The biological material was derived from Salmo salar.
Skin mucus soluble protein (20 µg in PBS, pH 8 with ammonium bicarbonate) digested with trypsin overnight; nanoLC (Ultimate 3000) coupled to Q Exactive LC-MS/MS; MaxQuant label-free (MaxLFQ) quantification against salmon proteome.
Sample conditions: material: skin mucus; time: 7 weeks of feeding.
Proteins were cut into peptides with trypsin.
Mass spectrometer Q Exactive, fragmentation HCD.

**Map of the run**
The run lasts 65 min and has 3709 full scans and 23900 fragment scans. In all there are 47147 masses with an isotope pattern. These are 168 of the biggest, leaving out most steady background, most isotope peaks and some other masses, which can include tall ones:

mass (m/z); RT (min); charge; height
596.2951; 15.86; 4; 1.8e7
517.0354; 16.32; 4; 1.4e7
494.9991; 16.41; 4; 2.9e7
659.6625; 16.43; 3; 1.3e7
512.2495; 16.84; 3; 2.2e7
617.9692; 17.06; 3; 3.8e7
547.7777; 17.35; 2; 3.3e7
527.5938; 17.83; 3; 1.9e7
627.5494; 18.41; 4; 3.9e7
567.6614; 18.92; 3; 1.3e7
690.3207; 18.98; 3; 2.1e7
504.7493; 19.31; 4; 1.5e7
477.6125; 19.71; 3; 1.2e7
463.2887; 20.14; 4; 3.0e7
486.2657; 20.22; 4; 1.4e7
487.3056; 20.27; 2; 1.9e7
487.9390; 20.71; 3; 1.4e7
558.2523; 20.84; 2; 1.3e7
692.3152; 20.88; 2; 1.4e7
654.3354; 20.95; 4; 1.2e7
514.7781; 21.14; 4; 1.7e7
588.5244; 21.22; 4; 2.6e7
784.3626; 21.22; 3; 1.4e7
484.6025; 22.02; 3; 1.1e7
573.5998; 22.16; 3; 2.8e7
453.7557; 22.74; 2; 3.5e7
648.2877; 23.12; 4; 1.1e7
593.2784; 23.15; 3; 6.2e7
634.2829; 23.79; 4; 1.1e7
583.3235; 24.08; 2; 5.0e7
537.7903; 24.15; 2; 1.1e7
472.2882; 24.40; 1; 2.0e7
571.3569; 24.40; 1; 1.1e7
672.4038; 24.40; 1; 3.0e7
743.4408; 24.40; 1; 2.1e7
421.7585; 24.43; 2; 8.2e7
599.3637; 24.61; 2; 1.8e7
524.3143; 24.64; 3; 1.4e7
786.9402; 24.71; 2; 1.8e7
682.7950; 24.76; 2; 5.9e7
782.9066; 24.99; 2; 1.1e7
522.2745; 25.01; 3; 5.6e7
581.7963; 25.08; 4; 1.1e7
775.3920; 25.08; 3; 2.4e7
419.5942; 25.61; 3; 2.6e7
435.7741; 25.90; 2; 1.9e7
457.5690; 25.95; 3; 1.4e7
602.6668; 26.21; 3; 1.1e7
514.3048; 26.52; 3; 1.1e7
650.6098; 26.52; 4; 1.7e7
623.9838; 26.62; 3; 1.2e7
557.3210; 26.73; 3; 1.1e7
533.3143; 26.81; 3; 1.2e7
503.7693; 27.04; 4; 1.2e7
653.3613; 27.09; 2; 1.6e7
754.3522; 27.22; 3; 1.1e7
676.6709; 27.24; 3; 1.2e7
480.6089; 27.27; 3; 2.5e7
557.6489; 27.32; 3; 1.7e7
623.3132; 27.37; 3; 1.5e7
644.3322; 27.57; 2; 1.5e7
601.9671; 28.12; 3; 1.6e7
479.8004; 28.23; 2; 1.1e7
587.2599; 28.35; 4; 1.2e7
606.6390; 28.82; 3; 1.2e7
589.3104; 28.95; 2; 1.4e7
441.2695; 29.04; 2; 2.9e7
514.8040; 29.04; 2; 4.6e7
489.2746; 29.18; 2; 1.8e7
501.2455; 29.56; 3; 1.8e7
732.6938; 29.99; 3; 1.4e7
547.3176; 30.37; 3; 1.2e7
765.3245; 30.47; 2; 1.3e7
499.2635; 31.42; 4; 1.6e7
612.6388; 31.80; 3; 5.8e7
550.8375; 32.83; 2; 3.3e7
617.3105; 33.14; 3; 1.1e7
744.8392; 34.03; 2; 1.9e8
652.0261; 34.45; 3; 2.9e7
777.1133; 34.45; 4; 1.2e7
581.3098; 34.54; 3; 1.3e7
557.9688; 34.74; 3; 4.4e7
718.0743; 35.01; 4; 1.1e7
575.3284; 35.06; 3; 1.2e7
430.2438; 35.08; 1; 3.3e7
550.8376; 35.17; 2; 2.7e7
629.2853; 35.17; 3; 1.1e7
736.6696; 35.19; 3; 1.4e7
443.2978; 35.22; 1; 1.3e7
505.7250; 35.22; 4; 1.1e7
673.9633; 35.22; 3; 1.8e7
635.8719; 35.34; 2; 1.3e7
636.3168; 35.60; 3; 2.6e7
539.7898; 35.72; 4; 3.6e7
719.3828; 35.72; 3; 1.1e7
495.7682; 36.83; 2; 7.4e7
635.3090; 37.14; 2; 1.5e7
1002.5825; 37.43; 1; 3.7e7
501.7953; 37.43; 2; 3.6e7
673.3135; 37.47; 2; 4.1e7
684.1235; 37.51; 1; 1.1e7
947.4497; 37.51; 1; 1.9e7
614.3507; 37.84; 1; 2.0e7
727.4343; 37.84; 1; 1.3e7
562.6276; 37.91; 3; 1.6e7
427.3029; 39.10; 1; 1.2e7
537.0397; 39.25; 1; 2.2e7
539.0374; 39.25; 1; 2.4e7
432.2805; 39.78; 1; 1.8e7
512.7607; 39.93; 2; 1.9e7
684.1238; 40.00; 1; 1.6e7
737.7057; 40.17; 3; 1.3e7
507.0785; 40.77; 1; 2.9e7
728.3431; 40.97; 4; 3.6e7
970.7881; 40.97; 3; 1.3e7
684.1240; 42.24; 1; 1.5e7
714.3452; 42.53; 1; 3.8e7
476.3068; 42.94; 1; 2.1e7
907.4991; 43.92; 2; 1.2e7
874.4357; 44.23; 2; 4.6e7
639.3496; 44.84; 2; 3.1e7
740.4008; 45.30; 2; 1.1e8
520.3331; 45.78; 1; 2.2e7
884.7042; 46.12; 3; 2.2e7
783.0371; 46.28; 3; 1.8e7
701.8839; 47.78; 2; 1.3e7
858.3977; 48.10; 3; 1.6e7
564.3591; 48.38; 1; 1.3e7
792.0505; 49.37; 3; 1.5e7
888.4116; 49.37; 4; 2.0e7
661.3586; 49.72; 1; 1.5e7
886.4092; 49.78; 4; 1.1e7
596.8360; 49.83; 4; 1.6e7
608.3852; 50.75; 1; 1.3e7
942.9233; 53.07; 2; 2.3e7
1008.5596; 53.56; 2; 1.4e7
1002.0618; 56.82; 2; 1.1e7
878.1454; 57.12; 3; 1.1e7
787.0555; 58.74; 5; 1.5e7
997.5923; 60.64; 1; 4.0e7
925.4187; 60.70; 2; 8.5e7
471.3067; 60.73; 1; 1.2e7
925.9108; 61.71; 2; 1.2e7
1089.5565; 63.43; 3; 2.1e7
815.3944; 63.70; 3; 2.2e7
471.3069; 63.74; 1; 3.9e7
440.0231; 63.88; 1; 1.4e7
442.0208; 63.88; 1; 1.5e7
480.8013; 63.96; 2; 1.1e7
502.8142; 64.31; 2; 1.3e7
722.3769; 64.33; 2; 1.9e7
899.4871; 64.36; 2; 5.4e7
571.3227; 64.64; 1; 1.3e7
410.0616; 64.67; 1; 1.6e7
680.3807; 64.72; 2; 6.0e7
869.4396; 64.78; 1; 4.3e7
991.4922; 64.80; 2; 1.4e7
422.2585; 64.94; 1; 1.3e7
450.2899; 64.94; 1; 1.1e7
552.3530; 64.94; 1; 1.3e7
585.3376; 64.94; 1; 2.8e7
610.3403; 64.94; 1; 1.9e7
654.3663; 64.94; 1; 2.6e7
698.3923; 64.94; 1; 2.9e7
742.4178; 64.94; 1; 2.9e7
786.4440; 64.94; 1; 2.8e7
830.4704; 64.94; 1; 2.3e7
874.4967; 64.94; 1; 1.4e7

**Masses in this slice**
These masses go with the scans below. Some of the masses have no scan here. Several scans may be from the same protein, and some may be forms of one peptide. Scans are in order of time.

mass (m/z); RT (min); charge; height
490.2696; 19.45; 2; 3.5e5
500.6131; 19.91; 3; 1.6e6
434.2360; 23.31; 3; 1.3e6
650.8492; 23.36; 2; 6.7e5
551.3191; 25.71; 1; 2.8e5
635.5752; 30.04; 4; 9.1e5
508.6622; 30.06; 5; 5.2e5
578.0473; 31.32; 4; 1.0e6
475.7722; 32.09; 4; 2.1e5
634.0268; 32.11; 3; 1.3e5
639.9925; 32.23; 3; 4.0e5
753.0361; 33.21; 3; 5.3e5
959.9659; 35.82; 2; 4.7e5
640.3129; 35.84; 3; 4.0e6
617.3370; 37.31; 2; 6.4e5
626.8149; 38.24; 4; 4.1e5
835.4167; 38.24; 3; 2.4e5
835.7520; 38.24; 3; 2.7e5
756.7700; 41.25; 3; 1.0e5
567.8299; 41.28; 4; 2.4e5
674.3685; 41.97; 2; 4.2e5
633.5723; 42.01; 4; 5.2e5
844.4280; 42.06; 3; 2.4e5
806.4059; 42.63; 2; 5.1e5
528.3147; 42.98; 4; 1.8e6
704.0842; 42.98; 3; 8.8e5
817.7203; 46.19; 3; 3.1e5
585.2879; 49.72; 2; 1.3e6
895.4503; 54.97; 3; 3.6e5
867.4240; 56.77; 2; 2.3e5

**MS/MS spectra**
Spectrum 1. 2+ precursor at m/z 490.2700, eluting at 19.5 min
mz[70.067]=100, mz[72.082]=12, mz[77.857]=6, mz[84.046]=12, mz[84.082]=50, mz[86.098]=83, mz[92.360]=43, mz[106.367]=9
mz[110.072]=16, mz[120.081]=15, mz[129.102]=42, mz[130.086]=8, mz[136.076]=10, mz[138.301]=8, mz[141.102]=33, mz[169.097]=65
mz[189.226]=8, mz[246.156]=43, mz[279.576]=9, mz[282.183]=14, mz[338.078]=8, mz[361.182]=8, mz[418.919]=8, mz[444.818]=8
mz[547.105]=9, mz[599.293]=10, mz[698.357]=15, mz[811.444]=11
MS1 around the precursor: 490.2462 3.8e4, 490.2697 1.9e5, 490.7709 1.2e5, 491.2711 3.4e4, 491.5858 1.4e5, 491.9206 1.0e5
Assignment: PALVTHDAR
Estimated probability: 99%
Protein: 40S ribosomal protein S4 (rs4, M4V3H0)
Peak labels: [(70.07, "imm P"), (86.10, "imm L/I"), (169.10, "b2"), (246.16, "y2"), (141.10, "a2"), (110.07, "imm H"), (698.36, "y6"), (282.18, "b3"), (72.08, "imm V"), (811.44, "y7"), (599.29, "y5"), (361.18, "y3")]

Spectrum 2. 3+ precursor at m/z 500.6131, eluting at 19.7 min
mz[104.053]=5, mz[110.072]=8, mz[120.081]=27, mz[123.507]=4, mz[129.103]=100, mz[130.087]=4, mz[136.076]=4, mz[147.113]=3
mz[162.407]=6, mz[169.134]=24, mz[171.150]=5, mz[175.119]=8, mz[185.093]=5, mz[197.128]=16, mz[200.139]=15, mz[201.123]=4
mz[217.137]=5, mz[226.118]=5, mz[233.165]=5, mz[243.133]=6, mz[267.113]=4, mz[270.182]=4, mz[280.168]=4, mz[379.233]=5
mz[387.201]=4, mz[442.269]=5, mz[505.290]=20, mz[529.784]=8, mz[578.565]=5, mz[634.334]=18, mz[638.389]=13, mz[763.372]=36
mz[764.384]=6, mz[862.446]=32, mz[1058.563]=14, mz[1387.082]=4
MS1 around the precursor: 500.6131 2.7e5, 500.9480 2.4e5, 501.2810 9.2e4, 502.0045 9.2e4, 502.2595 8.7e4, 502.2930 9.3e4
Assignment: AKIEPVVEEMRAK
Estimated probability: 99%
Protein: Apolipoprotein A-I isoform X1 (LOC100136573, A0A1S3NQ06)
Peak labels: [(129.10, "y1-H2O"), (763.37, "y6"), (862.45, "y7"), (505.29, "y4"), (634.33, "y5"), (200.14, "b2"), (1058.56, "y9"), (638.39, "b6"), (529.78, "y9++"), (442.27, "b4"), (104.05, "imm M"), (130.09, "y1-NH3"), (201.12, "y2-NH3"), (147.11, "y1")]

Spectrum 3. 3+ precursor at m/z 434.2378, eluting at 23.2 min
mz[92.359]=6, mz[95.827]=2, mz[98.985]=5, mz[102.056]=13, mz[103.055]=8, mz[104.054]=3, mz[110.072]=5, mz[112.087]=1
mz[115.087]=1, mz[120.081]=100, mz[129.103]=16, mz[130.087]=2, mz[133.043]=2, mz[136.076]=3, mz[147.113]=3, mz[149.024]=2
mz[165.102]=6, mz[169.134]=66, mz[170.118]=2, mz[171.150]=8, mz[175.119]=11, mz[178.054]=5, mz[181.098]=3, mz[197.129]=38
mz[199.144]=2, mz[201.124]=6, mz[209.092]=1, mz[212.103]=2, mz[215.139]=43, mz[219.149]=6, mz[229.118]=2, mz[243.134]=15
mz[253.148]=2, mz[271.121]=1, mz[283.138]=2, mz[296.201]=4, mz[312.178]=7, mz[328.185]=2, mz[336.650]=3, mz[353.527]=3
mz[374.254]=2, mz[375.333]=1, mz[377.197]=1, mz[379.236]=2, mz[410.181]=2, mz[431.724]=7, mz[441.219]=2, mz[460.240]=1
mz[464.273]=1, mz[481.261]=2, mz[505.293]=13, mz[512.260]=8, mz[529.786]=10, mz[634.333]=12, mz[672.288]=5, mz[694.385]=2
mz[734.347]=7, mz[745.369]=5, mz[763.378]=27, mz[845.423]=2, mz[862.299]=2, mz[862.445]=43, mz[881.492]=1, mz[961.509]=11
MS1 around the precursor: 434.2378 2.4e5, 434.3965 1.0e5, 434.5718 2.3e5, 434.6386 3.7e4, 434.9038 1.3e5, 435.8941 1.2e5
Compared with scan 2, this peptide measures about 199.13 Da lighter. Recurring here: scan 2's y1, y4, y5, y6, y7 and y9++.
Assignment: IEPVVEEMRAK
Estimated probability: 99%
Protein: Apolipoprotein A-I isoform X1 (LOC100136573, A0A1S3NQ06)
Peak labels: [(215.14, "a2"), (862.45, "y7"), (763.38, "y6"), (129.10, "y1-H2O"), (243.13, "b2"), (505.29, "y4"), (102.06, "imm E"), (634.33, "y5"), (961.51, "y8"), (529.79, "y9++"), (431.72, "y7++"), (201.12, "y2-NH3"), (745.37, "y6-H2O"), (353.53, "y9+++"), (104.05, "imm M"), (147.11, "y1"), (130.09, "y1-NH3"), (374.25, "y3"), (328.19, "VVE internal"), (253.15, "y4++"), (845.42, "y7-NH3"), (481.26, "y8++"), (112.09, "imm R-NH3")]

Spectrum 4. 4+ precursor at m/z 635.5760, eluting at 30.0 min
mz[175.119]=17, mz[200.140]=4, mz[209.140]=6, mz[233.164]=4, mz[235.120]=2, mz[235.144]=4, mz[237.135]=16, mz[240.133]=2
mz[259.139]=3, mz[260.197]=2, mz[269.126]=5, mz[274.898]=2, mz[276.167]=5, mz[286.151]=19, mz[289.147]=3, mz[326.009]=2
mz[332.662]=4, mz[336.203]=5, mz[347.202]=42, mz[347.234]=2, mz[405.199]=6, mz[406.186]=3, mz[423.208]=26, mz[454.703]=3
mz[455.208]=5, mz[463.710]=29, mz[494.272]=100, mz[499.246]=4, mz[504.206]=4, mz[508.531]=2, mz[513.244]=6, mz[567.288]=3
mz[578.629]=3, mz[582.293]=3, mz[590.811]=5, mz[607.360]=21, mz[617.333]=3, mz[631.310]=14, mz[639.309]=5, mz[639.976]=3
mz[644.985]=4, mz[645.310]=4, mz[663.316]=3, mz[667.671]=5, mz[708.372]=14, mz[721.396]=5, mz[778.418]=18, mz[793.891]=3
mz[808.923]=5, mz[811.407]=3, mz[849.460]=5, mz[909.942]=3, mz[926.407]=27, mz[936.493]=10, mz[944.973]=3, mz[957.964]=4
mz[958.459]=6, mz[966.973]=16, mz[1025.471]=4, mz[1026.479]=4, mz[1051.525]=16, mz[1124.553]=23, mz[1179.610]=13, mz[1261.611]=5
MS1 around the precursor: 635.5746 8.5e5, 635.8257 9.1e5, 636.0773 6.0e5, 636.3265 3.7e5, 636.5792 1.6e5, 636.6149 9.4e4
Assignment: ERHPGSFDVVHVKDSAGNIFATR
Estimated probability: 98%
Protein: 40S ribosomal protein S4 (rs4, M4V3H0)
Peak labels: [(494.27, "y4"), (347.20, "y3"), (463.71, "b8++"), (926.41, "b8"), (423.21, "b3"), (1124.55, "b10"), (607.36, "y5"), (286.15, "b2"), (778.42, "y7"), (175.12, "y1"), (966.97, "b18++"), (1051.53, "y10"), (237.14, "VH internal"), (631.31, "b11++"), (708.37, "y13++"), (1179.61, "y11"), (936.49, "y9"), (405.20, "b3-H2O"), (958.46, "b18-NH3++"), (513.24, "b9++"), (209.14, "VH-CO internal"), (849.46, "y8"), (721.40, "y6"), (276.17, "y2"), (1261.61, "b11"), (269.13, "b2-NH3"), (336.20, "VVH internal"), (504.21, "PGSFD internal"), (332.66, "b6++"), (644.99, "b18+++"), (957.96, "b18-H2O++"), (1026.48, "b9 isotope"), (1025.47, "b9"), (909.94, "b17++"), (454.70, "b8-H2O++"), (793.89, "b14-NH3++"), (406.19, "b3-NH3"), (289.15, "b5++"), (259.14, "y2-NH3"), (235.12, "HP internal")]

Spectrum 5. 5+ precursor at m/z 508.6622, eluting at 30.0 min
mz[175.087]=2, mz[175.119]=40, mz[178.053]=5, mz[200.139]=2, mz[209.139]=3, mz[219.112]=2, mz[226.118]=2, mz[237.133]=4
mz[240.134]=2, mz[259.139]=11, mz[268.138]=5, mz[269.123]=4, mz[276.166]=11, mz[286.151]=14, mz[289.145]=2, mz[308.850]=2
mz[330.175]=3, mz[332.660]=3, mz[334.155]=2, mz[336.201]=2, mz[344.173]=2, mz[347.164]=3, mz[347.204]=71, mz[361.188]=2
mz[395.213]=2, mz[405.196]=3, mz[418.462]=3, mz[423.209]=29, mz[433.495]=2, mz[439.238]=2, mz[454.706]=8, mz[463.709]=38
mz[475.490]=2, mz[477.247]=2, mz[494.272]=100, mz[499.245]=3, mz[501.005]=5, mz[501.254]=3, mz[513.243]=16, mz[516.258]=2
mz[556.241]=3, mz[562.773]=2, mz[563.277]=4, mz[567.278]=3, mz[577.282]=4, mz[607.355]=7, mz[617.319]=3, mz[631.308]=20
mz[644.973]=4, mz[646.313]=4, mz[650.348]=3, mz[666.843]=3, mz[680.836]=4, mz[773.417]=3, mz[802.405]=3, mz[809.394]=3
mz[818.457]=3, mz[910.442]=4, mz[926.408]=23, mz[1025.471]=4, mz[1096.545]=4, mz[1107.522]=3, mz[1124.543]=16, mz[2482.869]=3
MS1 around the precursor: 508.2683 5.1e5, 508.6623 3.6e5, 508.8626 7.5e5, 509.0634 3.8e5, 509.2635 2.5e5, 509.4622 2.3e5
The same neutral mass as scan 4, at another charge and at about the same time. The peaks in common include scan 4's b10, b11++, b18+++, y1, y2, y3, y4 and y5.
Assignment: ERHPGSFDVVHVKDSAGNIFATR
Estimated probability: 99%
Protein: 40S ribosomal protein S4 (rs4, M4V3H0)
Peak labels: [(494.27, "y4"), (347.20, "y3"), (175.12, "y1"), (463.71, "b8++"), (423.21, "b3"), (926.41, "b8"), (631.31, "b11++"), (513.24, "b9++"), (1124.54, "b10"), (286.15, "b2"), (276.17, "y2"), (259.14, "y2-NH3"), (454.71, "b8-H2O++"), (607.36, "y5"), (268.14, "b2-H2O"), (644.97, "b18+++"), (646.31, "b6-H2O"), (577.28, "b5"), (1096.55, "a10"), (269.12, "b2-NH3"), (237.13, "VH internal"), (1025.47, "b9"), (680.84, "b12++"), (330.18, "y3-NH3"), (405.20, "b3-H2O"), (332.66, "b6++"), (1107.52, "b10-NH3"), (802.41, "b14++"), (209.14, "VH-CO internal"), (477.25, "y4-NH3"), (395.21, "a3"), (336.20, "VVH internal"), (562.77, "b10++"), (219.11, "FA internal"), (289.15, "b5++")]

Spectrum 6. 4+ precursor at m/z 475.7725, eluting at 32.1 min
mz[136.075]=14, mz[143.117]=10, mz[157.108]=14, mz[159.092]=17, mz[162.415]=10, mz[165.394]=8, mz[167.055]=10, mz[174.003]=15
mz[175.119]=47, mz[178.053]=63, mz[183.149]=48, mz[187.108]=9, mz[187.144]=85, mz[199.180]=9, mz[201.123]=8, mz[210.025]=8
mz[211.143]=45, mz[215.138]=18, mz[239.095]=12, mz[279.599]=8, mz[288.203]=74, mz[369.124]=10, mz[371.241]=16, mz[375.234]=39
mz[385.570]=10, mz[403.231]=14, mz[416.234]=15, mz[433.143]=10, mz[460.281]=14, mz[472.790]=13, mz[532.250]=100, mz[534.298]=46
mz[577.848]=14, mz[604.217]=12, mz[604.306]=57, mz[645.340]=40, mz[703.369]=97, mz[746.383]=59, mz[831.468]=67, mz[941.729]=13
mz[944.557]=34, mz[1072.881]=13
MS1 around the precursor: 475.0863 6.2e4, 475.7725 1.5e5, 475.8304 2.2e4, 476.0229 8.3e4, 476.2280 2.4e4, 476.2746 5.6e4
Assignment: TIRYPDPLIKVNDTVR
Estimated probability: 99%
Protein: 40S ribosomal protein S4 (rs4, M4V3H0)
Peak labels: [(532.25, "RYPD internal"), (703.37, "y6"), (187.14, "a2"), (831.47, "y7"), (746.38, "b6"), (604.31, "y5"), (183.15, "PL-CO internal"), (175.12, "y1"), (534.30, "b4"), (211.14, "PL internal"), (375.23, "y3"), (944.56, "y8"), (215.14, "b2"), (371.24, "b3"), (416.23, "y7++"), (577.85, "y10++"), (157.11, "y1-H2O"), (136.08, "imm Y"), (385.57, "y10+++"), (201.12, "TV internal")]

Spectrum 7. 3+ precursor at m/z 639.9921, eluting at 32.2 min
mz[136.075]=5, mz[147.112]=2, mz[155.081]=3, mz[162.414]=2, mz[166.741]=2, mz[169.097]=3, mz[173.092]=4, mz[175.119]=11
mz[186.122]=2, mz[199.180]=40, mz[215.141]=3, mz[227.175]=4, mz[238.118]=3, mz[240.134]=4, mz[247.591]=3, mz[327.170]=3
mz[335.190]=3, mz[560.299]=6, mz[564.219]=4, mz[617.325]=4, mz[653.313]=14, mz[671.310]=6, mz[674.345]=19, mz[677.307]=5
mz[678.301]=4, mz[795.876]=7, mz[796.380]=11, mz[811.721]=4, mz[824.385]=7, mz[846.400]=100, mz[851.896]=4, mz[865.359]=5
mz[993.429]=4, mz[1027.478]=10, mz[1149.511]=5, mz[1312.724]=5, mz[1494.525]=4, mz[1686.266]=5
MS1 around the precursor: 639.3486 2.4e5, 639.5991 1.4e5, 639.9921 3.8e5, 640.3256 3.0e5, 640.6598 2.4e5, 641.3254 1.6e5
Assignment: LITGLDRGVQGMC[Carbamidomethyl]VNER
Estimated probability: 99%
Protein: peptidylprolyl isomerase (LOC106601011, A0A1S3R9A4)
Peak labels: [(846.40, "y15++"), (199.18, "a2"), (653.31, "y11++"), (175.12, "y1"), (796.38, "y14++ isotope"), (795.88, "y14++"), (1149.51, "y10"), (865.36, "y7"), (677.31, "y5"), (227.18, "b2"), (993.43, "y8"), (215.14, "IT internal")]

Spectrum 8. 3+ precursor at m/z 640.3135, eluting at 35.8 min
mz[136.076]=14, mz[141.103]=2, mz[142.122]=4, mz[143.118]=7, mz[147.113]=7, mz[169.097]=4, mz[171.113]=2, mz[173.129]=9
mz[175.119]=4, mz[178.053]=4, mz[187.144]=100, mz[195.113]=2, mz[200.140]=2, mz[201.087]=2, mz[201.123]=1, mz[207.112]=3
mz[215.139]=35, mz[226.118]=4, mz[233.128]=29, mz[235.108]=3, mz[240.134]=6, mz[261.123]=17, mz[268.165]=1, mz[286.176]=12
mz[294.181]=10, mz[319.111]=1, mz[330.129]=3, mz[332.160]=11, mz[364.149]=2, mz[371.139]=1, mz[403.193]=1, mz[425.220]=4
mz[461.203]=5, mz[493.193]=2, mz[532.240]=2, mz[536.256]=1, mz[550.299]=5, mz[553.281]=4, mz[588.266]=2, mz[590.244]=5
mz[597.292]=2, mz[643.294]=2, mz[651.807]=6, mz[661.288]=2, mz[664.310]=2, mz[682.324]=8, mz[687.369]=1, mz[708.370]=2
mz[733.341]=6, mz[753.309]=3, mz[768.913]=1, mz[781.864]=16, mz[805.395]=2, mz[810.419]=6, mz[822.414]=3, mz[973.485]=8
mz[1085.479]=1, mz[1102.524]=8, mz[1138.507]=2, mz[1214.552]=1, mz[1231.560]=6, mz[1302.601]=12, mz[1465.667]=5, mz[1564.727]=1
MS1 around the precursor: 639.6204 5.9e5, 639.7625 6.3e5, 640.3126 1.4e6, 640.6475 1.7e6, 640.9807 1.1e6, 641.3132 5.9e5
Assignment: TLAAPYAEEYKEQMFK
Estimated probability: 99%
Protein: Apolipoprotein A-I isoform X1 (LOC100136573, A0A1S3NQ06)
Peak labels: [(187.14, "a2"), (215.14, "b2"), (233.13, "PY-CO internal"), (261.12, "PY internal"), (781.86, "y12++"), (136.08, "imm Y"), (286.18, "b3"), (1302.60, "y10"), (332.16, "APY internal"), (294.18, "y2"), (973.49, "y7"), (682.32, "y5"), (1102.52, "y8"), (147.11, "y1"), (1231.56, "y9"), (810.42, "y6"), (240.13, "AAP internal"), (733.34, "y11++"), (651.81, "y10++"), (1465.67, "y11"), (590.24, "PYAEE internal"), (461.20, "PYAE internal"), (553.28, "y4"), (169.10, "AP internal"), (425.22, "y3"), (753.31, "PYAEEY internal"), (330.13, "AEE internal"), (235.11, "YA internal"), (207.11, "YA-CO internal"), (141.10, "AP-CO internal"), (493.19, "YAEE internal"), (643.29, "y10-NH3++"), (664.31, "y5-H2O"), (201.09, "AE internal"), (364.15, "YAE internal"), (1214.55, "y9-NH3"), (268.17, "b3-H2O"), (536.26, "y4-NH3")]

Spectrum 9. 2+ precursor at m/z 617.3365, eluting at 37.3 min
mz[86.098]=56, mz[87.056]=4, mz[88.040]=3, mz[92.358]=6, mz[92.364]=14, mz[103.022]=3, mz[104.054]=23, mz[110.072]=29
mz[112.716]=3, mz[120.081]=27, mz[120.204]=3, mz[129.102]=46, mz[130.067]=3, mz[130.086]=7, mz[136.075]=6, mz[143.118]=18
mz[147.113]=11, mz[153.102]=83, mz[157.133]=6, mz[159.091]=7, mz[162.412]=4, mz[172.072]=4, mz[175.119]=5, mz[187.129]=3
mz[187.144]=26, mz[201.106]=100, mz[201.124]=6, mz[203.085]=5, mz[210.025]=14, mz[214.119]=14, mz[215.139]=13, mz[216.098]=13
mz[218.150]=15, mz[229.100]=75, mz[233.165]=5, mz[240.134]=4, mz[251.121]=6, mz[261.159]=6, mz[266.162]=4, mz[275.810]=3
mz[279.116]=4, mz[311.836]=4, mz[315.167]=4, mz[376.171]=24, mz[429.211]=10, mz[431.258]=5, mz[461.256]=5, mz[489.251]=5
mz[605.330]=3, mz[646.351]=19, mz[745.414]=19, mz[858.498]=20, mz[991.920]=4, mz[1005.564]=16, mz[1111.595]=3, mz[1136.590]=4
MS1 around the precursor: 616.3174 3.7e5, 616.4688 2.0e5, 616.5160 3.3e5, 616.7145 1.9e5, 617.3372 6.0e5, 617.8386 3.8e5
Assignment: PMFLVNTNVAK
Estimated probability: 99%
Protein: Macrophage migration inhibitory factor (MIF, B5XGC7)
Peak labels: [(201.11, "a2"), (229.10, "b2"), (86.10, "imm L/I"), (129.10, "y1-H2O"), (120.08, "imm F"), (376.17, "b3"), (104.05, "imm M"), (858.50, "y8"), (745.41, "y7"), (646.35, "y6"), (1005.56, "y9"), (218.15, "y2"), (214.12, "VN internal"), (216.10, "NT internal"), (147.11, "y1"), (429.21, "VNTN internal"), (130.09, "y1-NH3"), (251.12, "MF-CO internal"), (261.16, "FL internal"), (201.12, "y2-NH3"), (489.25, "b4"), (233.17, "FL-CO internal"), (431.26, "y4"), (461.26, "a4"), (87.06, "imm N"), (279.12, "MF internal"), (315.17, "y6-NH3++")]

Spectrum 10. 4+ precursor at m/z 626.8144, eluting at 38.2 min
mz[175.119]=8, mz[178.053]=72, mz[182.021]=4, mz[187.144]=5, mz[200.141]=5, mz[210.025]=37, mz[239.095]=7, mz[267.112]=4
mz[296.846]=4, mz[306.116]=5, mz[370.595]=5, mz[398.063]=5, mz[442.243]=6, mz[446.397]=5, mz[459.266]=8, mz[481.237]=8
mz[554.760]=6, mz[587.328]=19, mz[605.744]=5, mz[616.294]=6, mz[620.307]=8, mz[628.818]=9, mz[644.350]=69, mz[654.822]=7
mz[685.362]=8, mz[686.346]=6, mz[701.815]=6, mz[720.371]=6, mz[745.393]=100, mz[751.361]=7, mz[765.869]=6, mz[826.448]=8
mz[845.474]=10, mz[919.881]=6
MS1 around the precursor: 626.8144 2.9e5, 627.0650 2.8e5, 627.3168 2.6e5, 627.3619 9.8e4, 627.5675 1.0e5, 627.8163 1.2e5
Assignment: ITEHIKFDTGNLC[Carbamidomethyl]MVTGGANLGR
Estimated probability: 90%
Protein: 40S ribosomal protein S4 (rs4, M4V3H0)
Peak labels: [(745.39, "y8"), (644.35, "y7"), (587.33, "y6"), (628.82, "b11++"), (175.12, "y1"), (459.27, "y4"), (620.31, "b11-NH3++"), (481.24, "b4"), (685.36, "b12++"), (826.45, "y9-H2O"), (442.24, "y4-NH3"), (616.29, "y12-NH3++"), (187.14, "a2")]

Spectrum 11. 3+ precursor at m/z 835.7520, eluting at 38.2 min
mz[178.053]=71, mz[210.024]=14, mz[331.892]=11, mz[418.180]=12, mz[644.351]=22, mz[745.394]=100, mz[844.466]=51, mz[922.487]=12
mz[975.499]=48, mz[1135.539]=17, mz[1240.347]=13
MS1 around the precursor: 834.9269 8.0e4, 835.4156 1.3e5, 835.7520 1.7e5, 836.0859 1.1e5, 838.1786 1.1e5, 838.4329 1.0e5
Assignment: ITEHIKFDTGNLC[Carbamidomethyl]MVTGGANLGR picked at isotope +1
Estimated probability: 60%
Protein: 40S ribosomal protein S4 (rs4, M4V3H0), if the peptide is right
Peak labels: [(745.39, "y8"), (844.47, "y9"), (975.50, "y10"), (644.35, "y7"), (1135.54, "y11")]

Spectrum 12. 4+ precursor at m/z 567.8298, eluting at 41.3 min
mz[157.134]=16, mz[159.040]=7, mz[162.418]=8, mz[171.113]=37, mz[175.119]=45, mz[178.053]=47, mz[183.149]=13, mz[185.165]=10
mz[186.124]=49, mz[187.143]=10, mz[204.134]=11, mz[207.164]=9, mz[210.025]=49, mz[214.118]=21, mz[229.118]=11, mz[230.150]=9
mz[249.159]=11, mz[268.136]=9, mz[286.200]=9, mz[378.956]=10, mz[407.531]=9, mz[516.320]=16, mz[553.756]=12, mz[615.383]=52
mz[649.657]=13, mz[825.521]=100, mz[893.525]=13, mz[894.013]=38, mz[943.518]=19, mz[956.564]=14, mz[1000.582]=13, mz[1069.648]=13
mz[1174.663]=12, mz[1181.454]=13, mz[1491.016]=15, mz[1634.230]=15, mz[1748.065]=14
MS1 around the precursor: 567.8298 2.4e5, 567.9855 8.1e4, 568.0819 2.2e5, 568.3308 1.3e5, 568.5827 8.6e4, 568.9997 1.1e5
Assignment: VAVNVEETKTKLMPIVEIVR
Estimated probability: 90%
Protein: Apolipoprotein A-I isoform X1 (LOC100136573, A0A1S3NQ06)
Peak labels: [(825.52, "y7"), (615.38, "y5"), (175.12, "y1"), (171.11, "b2"), (516.32, "y4"), (956.56, "y8"), (1069.65, "y9"), (893.53, "y15++")]

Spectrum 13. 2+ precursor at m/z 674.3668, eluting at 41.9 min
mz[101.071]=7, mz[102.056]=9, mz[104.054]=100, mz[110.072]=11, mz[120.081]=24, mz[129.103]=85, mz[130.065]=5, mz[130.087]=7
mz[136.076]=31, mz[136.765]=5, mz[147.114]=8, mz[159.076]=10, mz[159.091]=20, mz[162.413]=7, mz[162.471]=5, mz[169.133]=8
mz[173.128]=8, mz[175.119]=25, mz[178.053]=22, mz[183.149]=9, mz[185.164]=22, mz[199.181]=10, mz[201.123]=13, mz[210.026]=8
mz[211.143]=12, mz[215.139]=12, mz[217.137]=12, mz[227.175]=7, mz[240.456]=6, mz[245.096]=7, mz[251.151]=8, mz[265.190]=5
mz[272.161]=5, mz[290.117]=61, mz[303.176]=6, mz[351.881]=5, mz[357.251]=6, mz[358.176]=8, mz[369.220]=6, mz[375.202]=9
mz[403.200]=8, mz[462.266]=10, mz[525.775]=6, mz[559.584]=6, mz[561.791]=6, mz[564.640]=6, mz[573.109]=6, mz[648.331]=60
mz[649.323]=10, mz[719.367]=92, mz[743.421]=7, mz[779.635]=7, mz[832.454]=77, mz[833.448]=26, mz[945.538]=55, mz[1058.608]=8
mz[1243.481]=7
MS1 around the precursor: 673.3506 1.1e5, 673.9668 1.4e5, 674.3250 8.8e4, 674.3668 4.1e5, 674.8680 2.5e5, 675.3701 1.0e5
Assignment: TGMILLAGEVTSR
Estimated probability: 99%
Protein: S-adenosylmethionine synthase (LOC106585265, A0A1S3PGN8)
Peak labels: [(104.05, "imm M"), (719.37, "y7"), (832.45, "y8"), (290.12, "b3"), (648.33, "y6"), (945.54, "y9"), (175.12, "y1"), (201.12, "VT internal"), (462.27, "y4"), (159.08, "b2"), (199.18, "IL-CO internal"), (102.06, "imm E"), (403.20, "b4"), (173.13, "VT-CO internal"), (227.18, "IL internal")]

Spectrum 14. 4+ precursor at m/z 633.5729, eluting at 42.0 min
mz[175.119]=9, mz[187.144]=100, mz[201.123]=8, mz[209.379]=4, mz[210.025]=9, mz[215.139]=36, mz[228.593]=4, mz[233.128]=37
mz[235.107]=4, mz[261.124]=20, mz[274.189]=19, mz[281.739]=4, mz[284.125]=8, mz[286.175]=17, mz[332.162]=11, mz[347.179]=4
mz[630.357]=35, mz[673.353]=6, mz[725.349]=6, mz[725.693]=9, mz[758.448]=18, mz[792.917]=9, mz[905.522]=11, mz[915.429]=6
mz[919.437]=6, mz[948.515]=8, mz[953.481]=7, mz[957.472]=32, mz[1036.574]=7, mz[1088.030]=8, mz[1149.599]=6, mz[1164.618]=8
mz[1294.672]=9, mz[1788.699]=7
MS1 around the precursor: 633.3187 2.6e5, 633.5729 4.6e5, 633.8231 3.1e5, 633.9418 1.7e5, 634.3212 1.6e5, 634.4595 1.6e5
Assignment: TLAAPYAEEYKEQMFKAVGEVR picked at isotope +1
Estimated probability: 99%
Protein: Apolipoprotein A-I isoform X1 (LOC100136573, A0A1S3NQ06)
Peak labels: [(187.14, "a2"), (233.13, "PY-CO internal"), (215.14, "b2"), (630.36, "y6"), (957.47, "y16++"), (261.12, "PY internal"), (274.19, "y2"), (758.45, "y7"), (286.18, "b3"), (905.52, "y8"), (332.16, "APY internal"), (175.12, "y1"), (792.92, "y13++"), (1164.62, "y10"), (1036.57, "y9"), (725.35, "y18+++"), (235.11, "YA internal")]

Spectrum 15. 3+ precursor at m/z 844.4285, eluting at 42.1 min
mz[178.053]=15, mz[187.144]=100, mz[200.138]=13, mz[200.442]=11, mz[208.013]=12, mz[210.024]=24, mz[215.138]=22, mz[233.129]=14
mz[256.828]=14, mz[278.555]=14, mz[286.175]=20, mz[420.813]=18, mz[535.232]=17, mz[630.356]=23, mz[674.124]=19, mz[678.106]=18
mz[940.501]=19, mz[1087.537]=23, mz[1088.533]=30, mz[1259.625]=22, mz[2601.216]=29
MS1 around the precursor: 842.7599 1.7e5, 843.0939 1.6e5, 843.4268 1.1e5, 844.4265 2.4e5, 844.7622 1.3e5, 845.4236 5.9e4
Assignment: TLAAPYAEEYKEQMFKAVGEVR picked at isotope +1
Estimated probability: 60%
Protein: Apolipoprotein A-I isoform X1 (LOC100136573, A0A1S3NQ06), if the peptide is right
Peak labels: [(187.14, "a2"), (1087.54, "y18++"), (630.36, "y6"), (215.14, "b2"), (286.18, "b3")]

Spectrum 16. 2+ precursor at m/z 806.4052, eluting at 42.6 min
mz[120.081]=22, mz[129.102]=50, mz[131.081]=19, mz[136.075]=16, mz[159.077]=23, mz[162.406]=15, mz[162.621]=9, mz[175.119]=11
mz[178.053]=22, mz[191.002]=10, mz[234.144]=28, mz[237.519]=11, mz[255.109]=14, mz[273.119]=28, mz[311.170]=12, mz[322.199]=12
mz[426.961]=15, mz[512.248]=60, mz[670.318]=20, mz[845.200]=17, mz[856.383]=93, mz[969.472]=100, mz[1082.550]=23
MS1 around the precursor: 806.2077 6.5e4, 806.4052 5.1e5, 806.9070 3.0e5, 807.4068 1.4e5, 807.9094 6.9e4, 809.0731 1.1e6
Assignment: SAVGNTILGESAFMSK
Estimated probability: 90%
Protein: GTPase IMAP family member 7 (LOC106571108, A0A1S3M8I6)
Peak labels: [(969.47, "y9"), (856.38, "y8"), (512.25, "y4"), (129.10, "y1-H2O"), (273.12, "GNT internal"), (234.14, "y2"), (1082.55, "y10"), (159.08, "b2"), (120.08, "imm F"), (670.32, "y6"), (131.08, "a2"), (255.11, "GNT-H2O internal")]

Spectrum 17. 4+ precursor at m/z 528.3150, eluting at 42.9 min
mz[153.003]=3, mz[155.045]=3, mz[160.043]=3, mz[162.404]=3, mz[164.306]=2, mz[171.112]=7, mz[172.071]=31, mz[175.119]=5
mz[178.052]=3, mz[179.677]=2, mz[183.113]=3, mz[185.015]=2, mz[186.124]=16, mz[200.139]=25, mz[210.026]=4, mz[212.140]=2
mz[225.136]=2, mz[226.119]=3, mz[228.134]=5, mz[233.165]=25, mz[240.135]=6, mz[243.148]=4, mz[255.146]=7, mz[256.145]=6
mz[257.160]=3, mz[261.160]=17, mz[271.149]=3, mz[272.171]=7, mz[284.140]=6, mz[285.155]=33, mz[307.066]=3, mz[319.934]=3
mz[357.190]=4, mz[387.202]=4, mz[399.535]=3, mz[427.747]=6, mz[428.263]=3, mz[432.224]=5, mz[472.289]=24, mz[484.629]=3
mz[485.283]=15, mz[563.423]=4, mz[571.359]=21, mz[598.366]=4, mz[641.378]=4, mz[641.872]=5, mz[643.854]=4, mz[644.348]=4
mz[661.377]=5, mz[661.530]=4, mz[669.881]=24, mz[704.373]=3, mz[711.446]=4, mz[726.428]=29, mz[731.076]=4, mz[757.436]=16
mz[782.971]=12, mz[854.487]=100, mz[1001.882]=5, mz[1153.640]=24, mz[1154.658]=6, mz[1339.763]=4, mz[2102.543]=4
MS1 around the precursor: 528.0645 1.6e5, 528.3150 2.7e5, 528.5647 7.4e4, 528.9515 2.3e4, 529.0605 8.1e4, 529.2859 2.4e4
Assignment: LGNIFIIGKGNKPWVSLPR picked at isotope +1
Estimated probability: 99%
Protein: 40S ribosomal protein S4 (rs4, M4V3H0)
Peak labels: [(854.49, "y7"), (285.16, "b3"), (172.07, "GN internal"), (726.43, "y13++"), (233.17, "IF-CO internal"), (472.29, "y4"), (669.88, "y12++"), (1153.64, "y10"), (571.36, "y5"), (261.16, "IF internal"), (757.44, "y6"), (186.12, "GK internal"), (782.97, "y14++"), (255.15, "y2-NH3"), (272.17, "y2"), (171.11, "b2"), (284.14, "PW internal"), (256.15, "PW-CO internal"), (427.75, "y7++"), (661.38, "y12-NH3++"), (228.13, "y4-NH3++"), (175.12, "y1"), (432.22, "GNIF internal"), (641.38, "y11++"), (357.19, "GKGN internal"), (257.16, "a3"), (428.26, "KGNK internal")]

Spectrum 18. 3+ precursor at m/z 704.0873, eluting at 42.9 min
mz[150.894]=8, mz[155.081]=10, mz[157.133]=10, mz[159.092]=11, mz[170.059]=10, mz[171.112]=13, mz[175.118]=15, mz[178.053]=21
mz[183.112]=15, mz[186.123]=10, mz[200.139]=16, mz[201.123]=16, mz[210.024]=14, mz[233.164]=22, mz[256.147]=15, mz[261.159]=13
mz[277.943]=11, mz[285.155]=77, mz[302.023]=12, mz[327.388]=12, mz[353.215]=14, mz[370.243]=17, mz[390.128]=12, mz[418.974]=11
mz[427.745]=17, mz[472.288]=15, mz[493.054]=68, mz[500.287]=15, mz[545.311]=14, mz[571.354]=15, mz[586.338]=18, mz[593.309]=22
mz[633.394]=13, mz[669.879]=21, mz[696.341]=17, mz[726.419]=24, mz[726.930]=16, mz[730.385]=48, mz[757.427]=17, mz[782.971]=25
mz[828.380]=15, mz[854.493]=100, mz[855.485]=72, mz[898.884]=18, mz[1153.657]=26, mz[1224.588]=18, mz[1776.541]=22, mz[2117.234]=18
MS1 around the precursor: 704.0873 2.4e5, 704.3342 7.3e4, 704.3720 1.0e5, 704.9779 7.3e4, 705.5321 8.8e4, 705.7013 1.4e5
Assignment: LGNIFIIGKGNKPWVSLPR picked at isotope +1
Estimated probability: 90%
Protein: 40S ribosomal protein S4 (rs4, M4V3H0)
Peak labels: [(854.49, "y7"), (285.16, "b3"), (1153.66, "y10"), (782.97, "y14++"), (726.42, "y13++"), (669.88, "y12++"), (757.43, "y6"), (427.75, "y7++"), (175.12, "y1"), (472.29, "y4"), (571.35, "y5"), (545.31, "b5"), (171.11, "b2"), (159.09, "imm W")]

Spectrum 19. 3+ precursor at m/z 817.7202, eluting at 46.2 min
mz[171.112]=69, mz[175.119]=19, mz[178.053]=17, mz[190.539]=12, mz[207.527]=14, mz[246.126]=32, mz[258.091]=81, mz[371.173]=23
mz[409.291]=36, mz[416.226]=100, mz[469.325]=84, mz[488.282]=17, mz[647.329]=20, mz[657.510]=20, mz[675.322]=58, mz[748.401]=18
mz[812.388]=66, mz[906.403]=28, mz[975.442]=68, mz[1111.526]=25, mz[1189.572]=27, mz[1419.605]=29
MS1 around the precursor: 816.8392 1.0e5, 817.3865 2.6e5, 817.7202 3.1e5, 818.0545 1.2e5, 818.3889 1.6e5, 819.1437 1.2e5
Assignment: AVVPC[Carbamidomethyl]IYLDDDTIYHMQPSGR picked at isotope +1
Estimated probability: 90%
Protein: S-adenosylmethionine synthase (LOC106585265, A0A1S3PGN8)
Peak labels: [(416.23, "y4"), (258.09, "PC[Carbamidomethyl] internal"), (171.11, "b2"), (975.44, "y8"), (812.39, "y7"), (675.32, "y6"), (1419.61, "y12"), (1189.57, "y10"), (371.17, "PC[Carbamidomethyl]I internal"), (175.12, "y1")]

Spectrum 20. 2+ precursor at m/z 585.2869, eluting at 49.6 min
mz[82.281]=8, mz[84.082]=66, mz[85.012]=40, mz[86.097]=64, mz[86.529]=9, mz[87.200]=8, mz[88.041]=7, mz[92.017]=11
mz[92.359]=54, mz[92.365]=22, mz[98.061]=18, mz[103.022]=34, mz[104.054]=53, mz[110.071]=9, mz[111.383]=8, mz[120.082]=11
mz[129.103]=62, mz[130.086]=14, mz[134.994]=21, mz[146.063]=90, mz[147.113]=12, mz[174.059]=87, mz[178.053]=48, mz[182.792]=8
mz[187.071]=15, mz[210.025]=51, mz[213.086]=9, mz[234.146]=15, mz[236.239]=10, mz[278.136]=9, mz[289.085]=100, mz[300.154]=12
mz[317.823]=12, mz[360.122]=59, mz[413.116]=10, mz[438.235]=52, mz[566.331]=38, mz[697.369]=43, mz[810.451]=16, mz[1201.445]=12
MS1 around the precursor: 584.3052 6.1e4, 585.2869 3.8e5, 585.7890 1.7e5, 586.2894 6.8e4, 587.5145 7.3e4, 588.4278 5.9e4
Assignment: [Acetyl]-MDALMKGFSK
Estimated probability: 99%
Protein: Alpha-synuclein-like isoform X1 (LOC106568457, A0A1S3LTI2)
Peak labels: [(289.09, "b2"), (146.06, "a1"), (174.06, "b1"), (84.08, "imm K-NH3"), (86.10, "imm L/I"), (129.10, "y1-H2O"), (360.12, "b3"), (104.05, "imm M"), (438.24, "y4"), (697.37, "y6"), (566.33, "y5"), (810.45, "y7"), (234.15, "y2"), (187.07, "DA internal"), (130.09, "y1-NH3"), (147.11, "y1"), (300.15, "DAL internal"), (120.08, "imm F")]

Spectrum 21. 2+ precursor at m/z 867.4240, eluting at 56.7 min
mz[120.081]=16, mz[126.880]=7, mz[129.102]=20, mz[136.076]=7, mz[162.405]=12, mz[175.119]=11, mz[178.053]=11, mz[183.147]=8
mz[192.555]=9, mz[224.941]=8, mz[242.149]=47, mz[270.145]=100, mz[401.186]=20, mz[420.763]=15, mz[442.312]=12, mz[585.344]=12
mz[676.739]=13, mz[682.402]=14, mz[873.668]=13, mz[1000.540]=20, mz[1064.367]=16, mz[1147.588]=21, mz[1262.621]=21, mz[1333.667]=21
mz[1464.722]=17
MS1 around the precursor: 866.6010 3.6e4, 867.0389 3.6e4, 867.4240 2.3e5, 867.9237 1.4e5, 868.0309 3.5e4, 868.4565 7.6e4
Assignment: [Acetyl]-AGVMADFGNFTHAVVR
Estimated probability: 90%
Protein: N(G),N(G)-dimethylarginine dimethylaminohydrolase 1 (ddah1, A0A1S3KJT2)
Peak labels: [(270.15, "b3"), (242.15, "a3"), (1333.67, "y12"), (1262.62, "y11"), (1147.59, "y10"), (1000.54, "y9"), (401.19, "b4"), (1464.72, "y13"), (120.08, "imm F"), (682.40, "y6"), (175.12, "y1")]

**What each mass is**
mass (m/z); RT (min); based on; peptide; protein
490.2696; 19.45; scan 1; PALVTHDAR; rs4
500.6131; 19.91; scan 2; AKIEPVVEEMRAK; Apolipoprotein A-I isoform X1 (A0A1S3NQ06)
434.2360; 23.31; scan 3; IEPVVEEMRAK; Apolipoprotein A-I isoform X1 (A0A1S3NQ06)
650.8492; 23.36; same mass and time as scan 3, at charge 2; IEPVVEEMRAK; Apolipoprotein A-I isoform X1 (A0A1S3NQ06)
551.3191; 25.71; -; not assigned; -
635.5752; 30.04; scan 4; ERHPGSFDVVHVKDSAGNIFATR; rs4
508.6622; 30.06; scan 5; ERHPGSFDVVHVKDSAGNIFATR; rs4
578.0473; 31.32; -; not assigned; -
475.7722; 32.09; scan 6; TIRYPDPLIKVNDTVR; rs4
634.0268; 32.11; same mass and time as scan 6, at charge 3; TIRYPDPLIKVNDTVR; rs4
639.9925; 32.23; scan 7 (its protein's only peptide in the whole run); LITGLDRGVQGMC[Carbamidomethyl]VNER; peptidylprolyl isomerase (A0A1S3R9A4) (rests on one peptide)
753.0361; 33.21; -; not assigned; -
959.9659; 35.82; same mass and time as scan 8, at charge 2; TLAAPYAEEYKEQMFK; Apolipoprotein A-I isoform X1 (A0A1S3NQ06)
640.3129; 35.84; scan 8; TLAAPYAEEYKEQMFK; Apolipoprotein A-I isoform X1 (A0A1S3NQ06)
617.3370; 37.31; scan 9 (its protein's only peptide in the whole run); PMFLVNTNVAK; MIF (rests on one peptide)
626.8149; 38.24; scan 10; ITEHIKFDTGNLC[Carbamidomethyl]MVTGGANLGR; rs4
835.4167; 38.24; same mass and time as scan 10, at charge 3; ITEHIKFDTGNLC[Carbamidomethyl]MVTGGANLGR; rs4
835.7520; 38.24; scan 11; ITEHIKFDTGNLC[Carbamidomethyl]MVTGGANLGR picked at isotope +1 (uncertain); rs4, if the peptide is right
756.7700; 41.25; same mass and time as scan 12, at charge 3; VAVNVEETKTKLMPIVEIVR; Apolipoprotein A-I isoform X1 (A0A1S3NQ06)
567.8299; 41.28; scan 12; VAVNVEETKTKLMPIVEIVR; Apolipoprotein A-I isoform X1 (A0A1S3NQ06)
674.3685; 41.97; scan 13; TGMILLAGEVTSR; S-adenosylmethionine synthase (A0A1S3PGN8)
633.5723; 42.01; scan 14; TLAAPYAEEYKEQMFKAVGEVR picked at isotope +1; Apolipoprotein A-I isoform X1 (A0A1S3NQ06)
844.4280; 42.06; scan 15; TLAAPYAEEYKEQMFKAVGEVR picked at isotope +1 (uncertain); Apolipoprotein A-I isoform X1 (A0A1S3NQ06), if the peptide is right
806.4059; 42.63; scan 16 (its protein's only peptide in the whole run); SAVGNTILGESAFMSK; GTPase IMAP family member 7 (A0A1S3M8I6) (rests on one peptide)
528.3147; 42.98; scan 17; LGNIFIIGKGNKPWVSLPR picked at isotope +1; rs4
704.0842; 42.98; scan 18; LGNIFIIGKGNKPWVSLPR picked at isotope +1; rs4
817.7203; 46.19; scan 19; AVVPC[Carbamidomethyl]IYLDDDTIYHMQPSGR picked at isotope +1; S-adenosylmethionine synthase (A0A1S3PGN8)
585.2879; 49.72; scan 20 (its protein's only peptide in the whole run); [Acetyl]-MDALMKGFSK; Alpha-synuclein-like isoform X1 (A0A1S3LTI2) (rests on one peptide)
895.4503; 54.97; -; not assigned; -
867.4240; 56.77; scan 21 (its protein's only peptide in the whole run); [Acetyl]-AGVMADFGNFTHAVVR; ddah1 (rests on one peptide)

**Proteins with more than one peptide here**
- Scans 1, 4, 5, 6, 10, 17 and 18: 5 peptides of 40S ribosomal protein S4 (rs4, M4V3H0). These scans cover residues 137-161, 169-191 and 199-240 of its 263 residues. Scan 11 may belong here too.
- Scans 2, 3, 8, 12 and 14: 5 peptides of Apolipoprotein A-I isoform X1 (LOC100136573, A0A1S3NQ06). These scans cover residues 159-191 and 203-224 of its 262 residues. Scan 15 may belong here too.
- Scans 13 and 19: 2 peptides of S-adenosylmethionine synthase (LOC106585265, A0A1S3PGN8). These scans cover residues 63-75 and 230-250 of its 396 residues.